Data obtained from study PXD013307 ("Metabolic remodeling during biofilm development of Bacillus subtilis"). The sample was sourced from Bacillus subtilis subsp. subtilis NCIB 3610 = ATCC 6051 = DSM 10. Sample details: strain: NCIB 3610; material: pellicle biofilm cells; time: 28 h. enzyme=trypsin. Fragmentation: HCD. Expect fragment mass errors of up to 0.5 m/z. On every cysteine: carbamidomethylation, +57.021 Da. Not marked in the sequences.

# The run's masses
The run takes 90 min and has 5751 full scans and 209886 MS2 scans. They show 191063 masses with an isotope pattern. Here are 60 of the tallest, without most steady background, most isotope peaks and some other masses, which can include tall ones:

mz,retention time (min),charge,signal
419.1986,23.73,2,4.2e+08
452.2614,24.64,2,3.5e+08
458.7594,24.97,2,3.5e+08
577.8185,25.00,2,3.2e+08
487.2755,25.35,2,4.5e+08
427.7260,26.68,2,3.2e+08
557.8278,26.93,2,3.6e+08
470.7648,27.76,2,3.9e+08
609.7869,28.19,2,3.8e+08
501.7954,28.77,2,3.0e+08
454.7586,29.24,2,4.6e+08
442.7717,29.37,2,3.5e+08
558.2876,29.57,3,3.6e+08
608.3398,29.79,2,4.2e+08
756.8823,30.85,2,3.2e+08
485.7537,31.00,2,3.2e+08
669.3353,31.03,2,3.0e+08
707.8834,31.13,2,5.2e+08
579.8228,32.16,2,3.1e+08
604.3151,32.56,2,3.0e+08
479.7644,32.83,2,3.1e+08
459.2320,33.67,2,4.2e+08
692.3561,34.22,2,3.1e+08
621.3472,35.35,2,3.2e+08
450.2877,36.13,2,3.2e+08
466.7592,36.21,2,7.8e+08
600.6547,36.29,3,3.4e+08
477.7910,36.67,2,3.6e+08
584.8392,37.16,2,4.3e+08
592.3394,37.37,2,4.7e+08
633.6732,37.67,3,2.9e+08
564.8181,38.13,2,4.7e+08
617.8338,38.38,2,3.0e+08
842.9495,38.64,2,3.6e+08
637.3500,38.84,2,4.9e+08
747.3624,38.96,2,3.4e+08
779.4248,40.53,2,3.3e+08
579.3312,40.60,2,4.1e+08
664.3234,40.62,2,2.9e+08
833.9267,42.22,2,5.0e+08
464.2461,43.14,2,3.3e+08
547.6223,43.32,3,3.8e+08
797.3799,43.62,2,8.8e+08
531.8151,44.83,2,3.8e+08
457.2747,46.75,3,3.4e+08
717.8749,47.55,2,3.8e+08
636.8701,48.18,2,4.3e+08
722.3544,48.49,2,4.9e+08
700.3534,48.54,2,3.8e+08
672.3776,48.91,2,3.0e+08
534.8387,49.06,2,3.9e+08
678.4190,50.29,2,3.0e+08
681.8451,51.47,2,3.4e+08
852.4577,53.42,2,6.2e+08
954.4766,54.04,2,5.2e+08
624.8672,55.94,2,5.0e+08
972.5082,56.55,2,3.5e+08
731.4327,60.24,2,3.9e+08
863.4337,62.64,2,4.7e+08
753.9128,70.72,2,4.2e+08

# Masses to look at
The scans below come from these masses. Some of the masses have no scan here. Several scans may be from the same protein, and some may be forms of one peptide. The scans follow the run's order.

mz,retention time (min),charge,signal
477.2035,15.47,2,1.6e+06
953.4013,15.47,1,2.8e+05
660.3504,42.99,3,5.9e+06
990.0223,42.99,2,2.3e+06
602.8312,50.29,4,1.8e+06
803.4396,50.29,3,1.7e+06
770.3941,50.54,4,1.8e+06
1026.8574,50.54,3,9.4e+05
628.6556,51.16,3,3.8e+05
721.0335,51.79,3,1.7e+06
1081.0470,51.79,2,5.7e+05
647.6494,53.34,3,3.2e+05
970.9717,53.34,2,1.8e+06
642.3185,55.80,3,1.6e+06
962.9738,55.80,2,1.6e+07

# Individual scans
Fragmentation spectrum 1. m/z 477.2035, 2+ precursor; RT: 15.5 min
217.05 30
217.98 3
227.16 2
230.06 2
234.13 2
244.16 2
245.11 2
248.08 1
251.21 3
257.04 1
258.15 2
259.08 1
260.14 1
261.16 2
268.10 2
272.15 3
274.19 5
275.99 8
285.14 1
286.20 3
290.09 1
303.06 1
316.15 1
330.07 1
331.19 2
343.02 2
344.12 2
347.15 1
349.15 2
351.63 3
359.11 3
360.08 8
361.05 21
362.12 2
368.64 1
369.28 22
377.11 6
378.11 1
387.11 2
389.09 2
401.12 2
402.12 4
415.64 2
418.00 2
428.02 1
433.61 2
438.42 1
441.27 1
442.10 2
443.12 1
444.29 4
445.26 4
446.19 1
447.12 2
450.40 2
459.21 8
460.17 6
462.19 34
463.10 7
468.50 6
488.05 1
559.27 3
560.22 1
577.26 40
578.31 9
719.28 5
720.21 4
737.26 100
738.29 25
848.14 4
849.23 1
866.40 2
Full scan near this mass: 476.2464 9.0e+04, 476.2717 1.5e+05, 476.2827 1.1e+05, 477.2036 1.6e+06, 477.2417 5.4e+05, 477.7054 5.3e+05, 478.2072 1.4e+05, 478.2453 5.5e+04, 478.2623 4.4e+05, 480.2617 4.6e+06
Fragment matches:
y2 +VR: 274.19
y3 +S: 361.05
y4 +T: 462.19
y5 +D: 577.26
y6 +C: 737.26
y6²⁺: 369.28
y7 +E: 866.40
b2 +SE: 217.05
b3 +C: 377.11
y4-H2O: 444.29
y5-H2O: 559.27
y6-H2O: 719.28
b3-H2O: 359.11
y3 M+1: 362.12
b3 M+1: 378.11
y4 M+1: 463.10
y5 M+1: 578.31
y6 M+1: 738.29
Suggested sequence: SECDTSVR
Posterior probability: 99%
Protein: GMP reductase (guaC, O05269)

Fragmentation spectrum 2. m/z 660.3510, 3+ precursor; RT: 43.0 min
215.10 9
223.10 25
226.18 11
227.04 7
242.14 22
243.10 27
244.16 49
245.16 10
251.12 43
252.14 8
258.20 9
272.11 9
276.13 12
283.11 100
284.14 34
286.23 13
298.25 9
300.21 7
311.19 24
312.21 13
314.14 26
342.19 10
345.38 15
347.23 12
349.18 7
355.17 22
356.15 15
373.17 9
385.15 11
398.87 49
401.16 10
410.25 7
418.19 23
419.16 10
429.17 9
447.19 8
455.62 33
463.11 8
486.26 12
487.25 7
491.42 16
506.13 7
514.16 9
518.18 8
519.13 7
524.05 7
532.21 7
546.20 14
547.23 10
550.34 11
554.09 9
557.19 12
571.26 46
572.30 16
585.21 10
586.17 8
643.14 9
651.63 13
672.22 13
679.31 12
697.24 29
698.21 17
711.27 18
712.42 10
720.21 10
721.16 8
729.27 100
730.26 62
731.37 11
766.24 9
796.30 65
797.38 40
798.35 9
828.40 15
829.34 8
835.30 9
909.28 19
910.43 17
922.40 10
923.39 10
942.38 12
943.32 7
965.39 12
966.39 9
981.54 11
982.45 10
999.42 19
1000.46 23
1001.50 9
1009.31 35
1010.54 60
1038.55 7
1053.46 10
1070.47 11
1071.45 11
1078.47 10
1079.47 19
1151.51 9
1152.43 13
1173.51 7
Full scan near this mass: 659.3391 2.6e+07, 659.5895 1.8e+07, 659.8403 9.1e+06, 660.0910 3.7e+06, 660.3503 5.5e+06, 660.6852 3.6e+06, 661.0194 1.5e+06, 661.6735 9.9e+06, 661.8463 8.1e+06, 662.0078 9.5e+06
Fragment matches:
y5: 571.26
y5²⁺: 286.23
y6 +T: 672.22
y7 +G: 729.27
y8 +V: 828.40
y9 +N: 942.38
y10 +G: 999.42
y11 +A: 1070.47
b2 +HL: 251.12
b4 +PD: 463.11
b6 +SF: 697.24
b6²⁺: 349.18
b7 +V: 796.30
b7²⁺: 398.87
b8²⁺ +I: 455.62
b11 +AGN: 1151.51
y7-H2O: 711.27
b5-H2O: 532.21
a2: 223.10
y5 M+1: 572.30
b6 M+1: 698.21
y7-H2O M+1: 712.42
b7 M+1: 797.38
y8 M+1: 829.34
y9 M+1: 943.32
Suggested sequence: HLPDSFVIAGNVGTPEAVR
Posterior probability: 99%
Protein: GMP reductase (guaC, O05269)

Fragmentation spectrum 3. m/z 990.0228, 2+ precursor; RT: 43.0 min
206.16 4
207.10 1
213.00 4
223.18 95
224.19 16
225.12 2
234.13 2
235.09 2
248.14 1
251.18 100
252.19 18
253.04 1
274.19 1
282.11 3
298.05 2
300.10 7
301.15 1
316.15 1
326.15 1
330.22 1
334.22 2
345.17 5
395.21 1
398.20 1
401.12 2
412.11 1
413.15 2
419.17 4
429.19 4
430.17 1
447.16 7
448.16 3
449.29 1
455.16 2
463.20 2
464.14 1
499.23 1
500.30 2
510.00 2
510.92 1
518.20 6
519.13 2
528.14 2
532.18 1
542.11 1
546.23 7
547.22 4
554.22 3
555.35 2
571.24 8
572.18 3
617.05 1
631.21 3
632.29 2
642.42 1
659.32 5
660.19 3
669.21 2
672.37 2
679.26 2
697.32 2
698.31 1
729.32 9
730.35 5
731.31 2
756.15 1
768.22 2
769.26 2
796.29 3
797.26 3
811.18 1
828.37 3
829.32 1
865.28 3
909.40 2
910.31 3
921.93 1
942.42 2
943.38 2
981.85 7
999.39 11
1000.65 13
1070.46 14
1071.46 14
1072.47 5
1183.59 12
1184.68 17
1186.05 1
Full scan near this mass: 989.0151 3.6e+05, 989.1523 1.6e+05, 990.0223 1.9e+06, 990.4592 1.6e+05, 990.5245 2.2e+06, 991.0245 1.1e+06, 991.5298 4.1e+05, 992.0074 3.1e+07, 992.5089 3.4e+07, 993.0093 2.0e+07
The same neutral mass as scan 2, at another charge and at about the same time. The peaks in common include that scan's b6, b7, y5, y7, y8, y9, y10 and y11.
Fragment matches:
y3 +AVR: 345.17
y5 +PE: 571.24
y7 +GT: 729.32
y8 +V: 828.37
y9 +N: 942.42
y10 +G: 999.39
y10²⁺: 500.30
y11 +A: 1070.46
y12 +I: 1183.59
b2 +HL: 251.18
b4 +PD: 463.20
b6 +SF: 697.32
b7 +V: 796.29
y5-NH3: 554.22
a2: 223.18
a6: 669.21
y5 M+1: 572.18
b6 M+1: 698.31
y7 M+1: 730.35
y8 M+1: 829.32
Suggested sequence: HLPDSFVIAGNVGTPEAVR
Posterior probability: 99%
Protein: GMP reductase (guaC, O05269)

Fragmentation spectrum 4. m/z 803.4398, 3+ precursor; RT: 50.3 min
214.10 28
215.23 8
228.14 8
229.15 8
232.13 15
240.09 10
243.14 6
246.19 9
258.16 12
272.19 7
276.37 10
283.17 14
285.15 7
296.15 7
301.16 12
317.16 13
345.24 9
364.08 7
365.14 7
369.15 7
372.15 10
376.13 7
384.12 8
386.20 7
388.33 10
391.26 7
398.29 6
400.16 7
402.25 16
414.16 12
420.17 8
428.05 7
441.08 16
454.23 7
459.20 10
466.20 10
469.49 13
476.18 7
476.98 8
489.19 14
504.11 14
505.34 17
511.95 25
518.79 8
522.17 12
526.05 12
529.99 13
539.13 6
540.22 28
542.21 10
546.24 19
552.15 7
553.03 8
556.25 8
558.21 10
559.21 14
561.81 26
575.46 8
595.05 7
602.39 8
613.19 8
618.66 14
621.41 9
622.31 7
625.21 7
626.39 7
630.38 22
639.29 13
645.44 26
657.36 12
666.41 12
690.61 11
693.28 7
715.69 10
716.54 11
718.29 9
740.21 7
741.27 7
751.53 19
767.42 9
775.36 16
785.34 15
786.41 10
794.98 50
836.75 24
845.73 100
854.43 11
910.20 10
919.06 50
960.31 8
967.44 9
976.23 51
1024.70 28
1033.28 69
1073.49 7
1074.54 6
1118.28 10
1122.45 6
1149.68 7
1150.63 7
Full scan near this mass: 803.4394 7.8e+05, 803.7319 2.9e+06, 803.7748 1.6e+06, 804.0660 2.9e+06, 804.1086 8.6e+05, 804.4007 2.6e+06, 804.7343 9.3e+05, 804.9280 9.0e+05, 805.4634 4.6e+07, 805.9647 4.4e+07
Fragment matches:
y3 +DEK: 391.26
y4 +I: 504.11
y6 +TI: 718.29
y11²⁺: 630.38
b3 +LGG: 228.14
b5 +HT: 466.20
b6 +F: 613.19
b8 +KL: 854.43
b10²⁺ +PV: 526.05
b11 +V: 1149.68
b11²⁺: 575.46
b14²⁺ +PAN: 716.54
b16²⁺ +MQ: 845.73
y2-H2O: 258.16
y9-H2O: 1073.49
Suggested sequence: LGGHTFKLPVVPANMQTIIDEK
Posterior probability: 99%
Protein: GMP reductase (guaC, O05269)

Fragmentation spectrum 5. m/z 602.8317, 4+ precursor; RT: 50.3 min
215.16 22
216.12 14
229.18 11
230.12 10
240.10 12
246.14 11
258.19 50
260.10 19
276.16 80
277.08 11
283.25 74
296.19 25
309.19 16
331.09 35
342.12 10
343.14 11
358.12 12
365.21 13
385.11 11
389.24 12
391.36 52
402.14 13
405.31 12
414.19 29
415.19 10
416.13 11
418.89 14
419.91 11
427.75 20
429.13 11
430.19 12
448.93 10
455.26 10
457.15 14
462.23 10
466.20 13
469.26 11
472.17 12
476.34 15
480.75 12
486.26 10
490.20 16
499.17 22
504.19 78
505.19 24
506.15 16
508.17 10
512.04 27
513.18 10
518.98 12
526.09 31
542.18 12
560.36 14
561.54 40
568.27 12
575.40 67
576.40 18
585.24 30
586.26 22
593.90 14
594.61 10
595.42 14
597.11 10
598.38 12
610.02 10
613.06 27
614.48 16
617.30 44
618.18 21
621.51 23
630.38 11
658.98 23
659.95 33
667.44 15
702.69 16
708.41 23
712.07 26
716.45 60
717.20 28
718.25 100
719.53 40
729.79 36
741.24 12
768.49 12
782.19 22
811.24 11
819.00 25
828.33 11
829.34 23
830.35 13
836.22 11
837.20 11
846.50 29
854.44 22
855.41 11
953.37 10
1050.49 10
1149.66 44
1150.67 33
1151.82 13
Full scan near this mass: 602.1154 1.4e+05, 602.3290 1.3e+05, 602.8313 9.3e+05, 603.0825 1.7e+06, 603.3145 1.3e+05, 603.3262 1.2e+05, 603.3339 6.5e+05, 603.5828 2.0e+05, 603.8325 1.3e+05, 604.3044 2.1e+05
The same neutral mass as scan 4, at another charge and at about the same time. The peaks in common include scan 4's b10²⁺, b11, b11²⁺, b14²⁺, y3, y4, y6 and y11²⁺.
Fragment matches:
y2 +EK: 276.16
y3 +D: 391.36
y4 +I: 504.19
y5 +I: 617.30
y6 +T: 718.25
y7 +Q: 846.50
y11²⁺: 630.38
y13²⁺ +VV: 729.79
b4: 365.21
b5 +T: 466.20
b8 +FKL: 854.44
b8²⁺: 427.75
b9²⁺ +P: 476.34
b10 +V: 1050.49
b10²⁺: 526.09
b11 +V: 1149.66
b11²⁺: 575.40
b14²⁺ +PAN: 716.45
b15²⁺ +M: 782.19
y4-H2O: 486.26
y4 M+1: 505.19
y5 M+1: 618.18
b8 M+1: 855.41
b11 M+1: 1150.67
Suggested sequence: LGGHTFKLPVVPANMQTIIDEK
Posterior probability: 99%
Protein: GMP reductase (guaC, O05269)

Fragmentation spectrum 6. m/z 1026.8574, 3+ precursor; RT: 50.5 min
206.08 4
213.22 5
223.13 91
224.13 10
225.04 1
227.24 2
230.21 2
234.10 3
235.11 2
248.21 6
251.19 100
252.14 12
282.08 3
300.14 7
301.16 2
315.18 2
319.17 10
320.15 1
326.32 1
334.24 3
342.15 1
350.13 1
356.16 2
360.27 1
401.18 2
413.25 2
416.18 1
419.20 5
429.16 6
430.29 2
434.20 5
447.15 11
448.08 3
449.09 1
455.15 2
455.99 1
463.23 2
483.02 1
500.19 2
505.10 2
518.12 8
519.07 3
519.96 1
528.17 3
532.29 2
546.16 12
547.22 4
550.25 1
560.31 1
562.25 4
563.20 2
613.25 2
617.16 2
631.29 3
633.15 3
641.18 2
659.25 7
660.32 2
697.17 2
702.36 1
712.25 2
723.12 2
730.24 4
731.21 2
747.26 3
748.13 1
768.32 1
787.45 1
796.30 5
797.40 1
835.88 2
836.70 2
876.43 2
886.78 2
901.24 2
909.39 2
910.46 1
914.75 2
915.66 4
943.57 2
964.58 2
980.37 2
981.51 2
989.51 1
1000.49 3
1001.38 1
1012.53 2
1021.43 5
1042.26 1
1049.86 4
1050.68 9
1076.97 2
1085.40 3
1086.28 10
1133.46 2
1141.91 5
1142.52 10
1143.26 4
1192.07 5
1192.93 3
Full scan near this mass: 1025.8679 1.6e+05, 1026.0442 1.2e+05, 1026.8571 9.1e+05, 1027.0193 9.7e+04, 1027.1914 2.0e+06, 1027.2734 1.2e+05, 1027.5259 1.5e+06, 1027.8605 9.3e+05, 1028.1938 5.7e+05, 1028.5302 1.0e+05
Compared with scan 2, this peptide measures about 1099.52 Da heavier. Shared peaks include that scan's b2 and b7. Moved by the same mass, divided by the ion's charge: scan 2's y5²⁺ to 835.88 (y16²⁺ here).
Fragment matches:
y2 +TK: 248.21
y3 +A: 319.17
y4 +D: 434.20
y6 +GA: 562.25
y8 +NA: 747.26
y16²⁺: 835.88
y19²⁺ +VGT: 964.58
y23²⁺: 1142.52
b2 +HL: 251.19
b7: 796.30
b8 +I: 909.39
a2: 223.13
y6 M+1: 563.20
y8 M+1: 748.13
b7 M+1: 797.40
b8 M+1: 910.46
Suggested sequence: HLPDSFVIAGNVGTPEAVRELENAGADATK
Posterior probability: 98%
Protein: GMP reductase (guaC, O05269)

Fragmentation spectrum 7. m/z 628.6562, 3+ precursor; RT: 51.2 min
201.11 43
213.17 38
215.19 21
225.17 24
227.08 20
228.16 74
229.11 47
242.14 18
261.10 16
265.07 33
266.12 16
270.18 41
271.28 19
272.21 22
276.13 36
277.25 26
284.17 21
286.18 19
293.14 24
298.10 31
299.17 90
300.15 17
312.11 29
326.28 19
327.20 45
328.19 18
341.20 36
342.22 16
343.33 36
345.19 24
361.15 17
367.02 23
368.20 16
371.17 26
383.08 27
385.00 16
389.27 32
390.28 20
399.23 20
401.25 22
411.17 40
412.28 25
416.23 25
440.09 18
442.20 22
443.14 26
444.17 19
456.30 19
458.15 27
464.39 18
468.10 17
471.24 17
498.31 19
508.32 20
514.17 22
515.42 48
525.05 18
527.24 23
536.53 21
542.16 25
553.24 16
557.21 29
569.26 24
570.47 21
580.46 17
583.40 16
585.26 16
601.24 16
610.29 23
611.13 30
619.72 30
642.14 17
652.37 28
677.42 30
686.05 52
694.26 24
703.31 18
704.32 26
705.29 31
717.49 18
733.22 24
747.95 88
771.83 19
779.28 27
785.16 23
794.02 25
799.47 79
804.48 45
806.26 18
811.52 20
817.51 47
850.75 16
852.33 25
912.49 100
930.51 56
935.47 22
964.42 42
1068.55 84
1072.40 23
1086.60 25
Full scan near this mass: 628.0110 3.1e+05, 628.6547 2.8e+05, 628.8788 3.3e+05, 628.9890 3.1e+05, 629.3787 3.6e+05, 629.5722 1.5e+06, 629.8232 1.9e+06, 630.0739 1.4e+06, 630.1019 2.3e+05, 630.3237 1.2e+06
Fragment matches:
y2 +HR: 312.11
y3 +M: 443.14
y4 +V: 542.16
y5 +Y: 705.29
y6 +F: 852.33
y8 +GY: 1072.40
y13²⁺: 794.02
y14²⁺ +I: 850.75
b3 +LAI: 298.10
b5 +SL: 498.31
b6 +A: 569.26
a3: 270.18
Suggested sequence: LAISLAENGYFYVMHR
Posterior probability: 90%
Protein: GMP reductase (guaC, O05269)

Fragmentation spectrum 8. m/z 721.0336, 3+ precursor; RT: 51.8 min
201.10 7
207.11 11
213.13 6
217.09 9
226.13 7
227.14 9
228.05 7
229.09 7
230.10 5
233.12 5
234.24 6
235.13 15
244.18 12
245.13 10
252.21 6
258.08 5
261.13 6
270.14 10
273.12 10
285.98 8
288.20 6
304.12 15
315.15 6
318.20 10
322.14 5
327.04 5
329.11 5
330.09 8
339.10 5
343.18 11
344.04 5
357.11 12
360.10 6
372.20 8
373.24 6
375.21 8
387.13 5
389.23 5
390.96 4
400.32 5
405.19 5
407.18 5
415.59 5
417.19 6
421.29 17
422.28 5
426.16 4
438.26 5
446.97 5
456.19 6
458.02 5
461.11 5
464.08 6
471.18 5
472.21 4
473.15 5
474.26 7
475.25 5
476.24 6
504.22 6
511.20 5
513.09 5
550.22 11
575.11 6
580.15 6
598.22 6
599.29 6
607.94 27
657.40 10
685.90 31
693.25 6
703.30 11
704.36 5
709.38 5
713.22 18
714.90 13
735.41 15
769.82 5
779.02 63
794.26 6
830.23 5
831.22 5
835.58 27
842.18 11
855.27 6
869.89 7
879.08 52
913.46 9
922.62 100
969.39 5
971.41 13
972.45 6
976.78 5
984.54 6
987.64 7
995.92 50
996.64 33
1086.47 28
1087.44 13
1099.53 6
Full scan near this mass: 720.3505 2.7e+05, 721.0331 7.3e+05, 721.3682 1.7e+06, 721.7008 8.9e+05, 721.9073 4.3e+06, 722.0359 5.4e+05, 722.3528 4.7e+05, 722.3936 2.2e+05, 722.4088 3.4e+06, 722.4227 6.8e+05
Fragment matches:
y3 +FVR: 421.29
y4 +E: 550.22
y5 +Y: 713.22
y5²⁺: 357.11
y6 +E: 842.18
y7 +E: 971.41
y8 +D: 1086.47
y9²⁺ +K: 607.94
y10²⁺ +V: 657.40
y11²⁺ +G: 685.90
y12²⁺ +V: 735.41
y13²⁺ +S: 779.02
y14²⁺ +I: 835.58
y15²⁺ +S: 879.08
y16²⁺ +S: 922.62
y17²⁺ +F: 995.92
b3 +GLF: 318.20
b4 +S: 405.19
y16-H2O²⁺: 913.46
y3 M+1: 422.28
y7 M+1: 972.45
y8 M+1: 1087.44
Suggested sequence: GLFSSISVGVKDEEYEFVR
Posterior probability: 99%
Protein: GMP reductase (guaC, O05269)

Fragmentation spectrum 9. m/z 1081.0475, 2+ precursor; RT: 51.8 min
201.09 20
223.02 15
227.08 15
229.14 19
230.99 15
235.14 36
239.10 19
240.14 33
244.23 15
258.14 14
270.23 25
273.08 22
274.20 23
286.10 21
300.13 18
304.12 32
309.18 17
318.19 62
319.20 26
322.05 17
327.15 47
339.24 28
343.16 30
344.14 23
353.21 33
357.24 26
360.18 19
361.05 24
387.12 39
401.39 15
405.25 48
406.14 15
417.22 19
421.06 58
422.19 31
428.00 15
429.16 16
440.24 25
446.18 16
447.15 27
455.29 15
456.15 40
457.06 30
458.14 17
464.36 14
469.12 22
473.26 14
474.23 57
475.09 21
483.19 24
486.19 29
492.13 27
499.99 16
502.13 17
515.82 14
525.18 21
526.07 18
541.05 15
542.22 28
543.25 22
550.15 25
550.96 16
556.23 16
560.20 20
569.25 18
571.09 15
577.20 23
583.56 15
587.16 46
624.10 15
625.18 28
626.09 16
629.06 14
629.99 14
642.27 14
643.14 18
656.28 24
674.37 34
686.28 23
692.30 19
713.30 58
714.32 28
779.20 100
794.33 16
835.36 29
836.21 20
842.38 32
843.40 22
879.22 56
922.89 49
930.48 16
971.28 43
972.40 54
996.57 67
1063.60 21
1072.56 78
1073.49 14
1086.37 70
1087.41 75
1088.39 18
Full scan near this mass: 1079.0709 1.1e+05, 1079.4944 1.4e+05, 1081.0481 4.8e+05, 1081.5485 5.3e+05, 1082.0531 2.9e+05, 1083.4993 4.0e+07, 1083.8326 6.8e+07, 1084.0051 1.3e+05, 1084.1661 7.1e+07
The same neutral mass as scan 8, in a different charge state and at about the same time. The peaks in common include that scan's y3, y4, y5, y6, y7, y8, y13²⁺ and y15²⁺.
Fragment matches:
y2 +VR: 274.20
y3 +F: 421.06
y4 +E: 550.15
y5 +Y: 713.30
y6 +E: 842.38
y7 +E: 971.28
y8 +D: 1086.37
y13²⁺: 779.20
y15²⁺ +SI: 879.22
b3 +GLF: 318.19
b4 +S: 405.25
b5 +S: 492.13
b7 +IS: 692.30
b3-H2O: 300.13
b4-H2O: 387.12
b5-H2O: 474.23
b7-H2O: 674.37
a6: 577.20
b4 M+1: 406.14
b5-H2O M+1: 475.09
y5 M+1: 714.32
y6 M+1: 843.40
Suggested sequence: GLFSSISVGVKDEEYEFVR
Posterior probability: 99%
Protein: GMP reductase (guaC, O05269)

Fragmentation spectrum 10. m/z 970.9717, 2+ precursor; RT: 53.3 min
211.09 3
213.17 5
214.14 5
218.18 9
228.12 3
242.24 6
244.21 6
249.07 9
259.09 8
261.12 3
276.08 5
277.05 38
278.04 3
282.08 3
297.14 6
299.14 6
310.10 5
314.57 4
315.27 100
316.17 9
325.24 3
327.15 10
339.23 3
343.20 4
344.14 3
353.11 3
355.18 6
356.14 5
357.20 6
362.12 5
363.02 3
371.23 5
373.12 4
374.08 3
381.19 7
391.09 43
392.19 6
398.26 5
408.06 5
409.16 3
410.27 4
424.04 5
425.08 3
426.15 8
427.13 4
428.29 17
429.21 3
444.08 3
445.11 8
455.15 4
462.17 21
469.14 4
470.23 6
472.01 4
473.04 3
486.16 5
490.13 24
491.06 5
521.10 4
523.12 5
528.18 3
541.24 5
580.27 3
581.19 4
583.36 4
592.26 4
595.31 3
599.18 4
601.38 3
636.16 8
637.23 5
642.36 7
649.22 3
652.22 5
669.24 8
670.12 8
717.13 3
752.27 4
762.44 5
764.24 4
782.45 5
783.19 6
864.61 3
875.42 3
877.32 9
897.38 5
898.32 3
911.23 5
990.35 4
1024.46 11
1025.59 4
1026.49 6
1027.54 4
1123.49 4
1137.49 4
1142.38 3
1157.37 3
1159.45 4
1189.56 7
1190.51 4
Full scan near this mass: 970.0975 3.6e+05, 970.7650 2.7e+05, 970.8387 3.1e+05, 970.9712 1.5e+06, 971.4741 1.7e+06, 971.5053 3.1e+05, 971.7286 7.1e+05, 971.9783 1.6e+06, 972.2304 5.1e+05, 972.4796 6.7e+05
Fragment matches:
y2 +AK: 218.18
y3 +P: 315.27
y4 +I: 428.29
y5 +L: 541.24
y6 +Q: 669.24
y7 +I: 782.45
y10 +YED: 1189.56
b2 +M[+15.9949]E: 277.05
b3 +N: 391.09
b4 +V: 490.13
b6 +FD: 752.27
b9 +YED: 1159.45
y4-H2O: 410.27
b2-H2O: 259.09
b3-H2O: 373.12
b9-NH3: 1142.38
a2: 249.07
a4: 462.17
b3 M+1: 392.19
y4 M+1: 429.21
b4 M+1: 491.06
y10 M+1: 1190.51
Suggested sequence: M[+15.9949]ENVFDYEDIQLIPAK
Posterior probability: 99%
Protein: GMP reductase (guaC, O05269)

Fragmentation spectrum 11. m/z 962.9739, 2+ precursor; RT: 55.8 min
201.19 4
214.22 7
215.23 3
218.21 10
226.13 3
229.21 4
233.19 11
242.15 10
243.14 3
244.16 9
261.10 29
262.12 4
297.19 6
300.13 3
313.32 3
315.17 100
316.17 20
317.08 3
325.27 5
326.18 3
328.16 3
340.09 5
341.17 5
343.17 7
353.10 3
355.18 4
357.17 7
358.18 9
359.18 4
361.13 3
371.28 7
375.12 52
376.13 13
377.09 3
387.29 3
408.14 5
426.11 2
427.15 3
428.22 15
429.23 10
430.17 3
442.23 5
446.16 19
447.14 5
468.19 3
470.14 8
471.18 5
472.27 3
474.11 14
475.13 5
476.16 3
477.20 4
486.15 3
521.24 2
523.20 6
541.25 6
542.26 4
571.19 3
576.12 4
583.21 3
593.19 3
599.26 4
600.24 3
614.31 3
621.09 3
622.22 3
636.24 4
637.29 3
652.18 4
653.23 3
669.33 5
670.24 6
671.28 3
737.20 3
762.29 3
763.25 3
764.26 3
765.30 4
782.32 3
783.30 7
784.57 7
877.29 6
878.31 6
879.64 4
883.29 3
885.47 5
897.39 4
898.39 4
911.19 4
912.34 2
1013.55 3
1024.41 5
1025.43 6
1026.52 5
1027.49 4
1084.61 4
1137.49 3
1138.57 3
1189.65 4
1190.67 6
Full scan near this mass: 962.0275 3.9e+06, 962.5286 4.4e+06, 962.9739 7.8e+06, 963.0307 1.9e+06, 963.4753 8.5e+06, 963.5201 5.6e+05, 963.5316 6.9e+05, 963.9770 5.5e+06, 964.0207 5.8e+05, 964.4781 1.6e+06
Compared with scan 10, this peptide measures about 16.00 Da lighter. The peaks in common include scan 10's y2, y3, y4, y6 and y10. Shifted by that mass: that scan's b2 to 261.10, b3 to 375.12, b4 to 474.11.
Fragment matches:
y2 +AK: 218.21
y3 +P: 315.17
y4 +I: 428.22
y6 +QL: 669.33
y10: 1189.65
b2 +ME: 261.10
b3 +N: 375.12
b4 +V: 474.11
y3-H2O: 297.19
b3-H2O: 357.17
b3-NH3: 358.18
a2: 233.19
a4: 446.16
b3 M+1: 376.13
b4 M+1: 475.13
Suggested sequence: MENVFDYEDIQLIPAK
Posterior probability: 99%
Protein: GMP reductase (guaC, O05269)

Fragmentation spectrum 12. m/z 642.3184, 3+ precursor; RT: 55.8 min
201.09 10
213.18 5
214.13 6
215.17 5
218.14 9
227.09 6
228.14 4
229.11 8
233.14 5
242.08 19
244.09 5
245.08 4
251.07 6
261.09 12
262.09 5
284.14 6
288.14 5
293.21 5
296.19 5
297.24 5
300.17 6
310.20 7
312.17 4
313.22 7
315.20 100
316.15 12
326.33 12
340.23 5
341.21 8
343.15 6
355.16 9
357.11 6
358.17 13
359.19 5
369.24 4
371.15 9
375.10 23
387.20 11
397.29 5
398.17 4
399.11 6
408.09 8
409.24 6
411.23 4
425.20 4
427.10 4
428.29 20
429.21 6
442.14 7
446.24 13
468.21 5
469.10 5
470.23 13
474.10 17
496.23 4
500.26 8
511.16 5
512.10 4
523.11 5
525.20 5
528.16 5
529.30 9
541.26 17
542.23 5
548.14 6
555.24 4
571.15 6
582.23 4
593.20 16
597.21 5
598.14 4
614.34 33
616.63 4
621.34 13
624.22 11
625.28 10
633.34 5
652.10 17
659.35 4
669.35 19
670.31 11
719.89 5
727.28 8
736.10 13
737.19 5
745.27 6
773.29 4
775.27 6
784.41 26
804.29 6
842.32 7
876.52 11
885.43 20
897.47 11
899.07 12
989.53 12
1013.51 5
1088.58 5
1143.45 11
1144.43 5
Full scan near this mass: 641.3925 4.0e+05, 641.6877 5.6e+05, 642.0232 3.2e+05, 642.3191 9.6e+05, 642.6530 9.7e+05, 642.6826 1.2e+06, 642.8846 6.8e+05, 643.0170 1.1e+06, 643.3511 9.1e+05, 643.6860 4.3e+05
Same neutral mass as scan 11, at another charge and at about the same time. Recurring here: scan 11's b2, b3, b4, y2, y3, y4 and y6.
Fragment matches:
y2 +AK: 218.14
y3 +P: 315.20
y4 +I: 428.29
y5 +L: 541.26
y6 +Q: 669.35
b2 +ME: 261.09
b3 +N: 375.10
b4 +V: 474.10
b5 +F: 621.34
b9: 1143.45
y2-NH3: 201.09
y4-NH3: 411.23
b3-H2O: 357.11
b3-NH3: 358.17
a2: 233.14
a5: 593.20
y8 or y15²⁺: 897.47
y4 M+1: 429.21
y5 M+1: 542.23
y6 M+1: 670.31
b9 M+1: 1144.43
Suggested sequence: MENVFDYEDIQLIPAK
Posterior probability: 99%
Protein: GMP reductase (guaC, O05269)

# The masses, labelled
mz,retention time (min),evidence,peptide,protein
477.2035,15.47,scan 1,SECDTSVR,guaC
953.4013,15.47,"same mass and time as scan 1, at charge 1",SECDTSVR,guaC
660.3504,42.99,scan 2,HLPDSFVIAGNVGTPEAVR,guaC
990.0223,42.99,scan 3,HLPDSFVIAGNVGTPEAVR,guaC
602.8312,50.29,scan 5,LGGHTFKLPVVPANMQTIIDEK,guaC
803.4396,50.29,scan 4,LGGHTFKLPVVPANMQTIIDEK,guaC
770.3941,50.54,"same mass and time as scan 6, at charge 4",HLPDSFVIAGNVGTPEAVRELENAGADATK,guaC
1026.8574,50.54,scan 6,HLPDSFVIAGNVGTPEAVRELENAGADATK,guaC
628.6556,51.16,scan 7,LAISLAENGYFYVMHR,guaC
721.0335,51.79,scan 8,GLFSSISVGVKDEEYEFVR,guaC
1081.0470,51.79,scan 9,GLFSSISVGVKDEEYEFVR,guaC
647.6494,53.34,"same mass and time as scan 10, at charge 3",M[+15.9949]ENVFDYEDIQLIPAK,guaC
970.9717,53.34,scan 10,M[+15.9949]ENVFDYEDIQLIPAK,guaC
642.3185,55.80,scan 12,MENVFDYEDIQLIPAK,guaC
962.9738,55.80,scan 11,MENVFDYEDIQLIPAK,guaC

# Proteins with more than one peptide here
- Scans 1, 2, 3, 4, 5, 6, 7, 8, 9, 10, 11 and 12: 7 peptides of GMP reductase (guaC, O05269). These scans cover residues 1-16, 23-68, 85-103 and 137-166 of its 326 residues.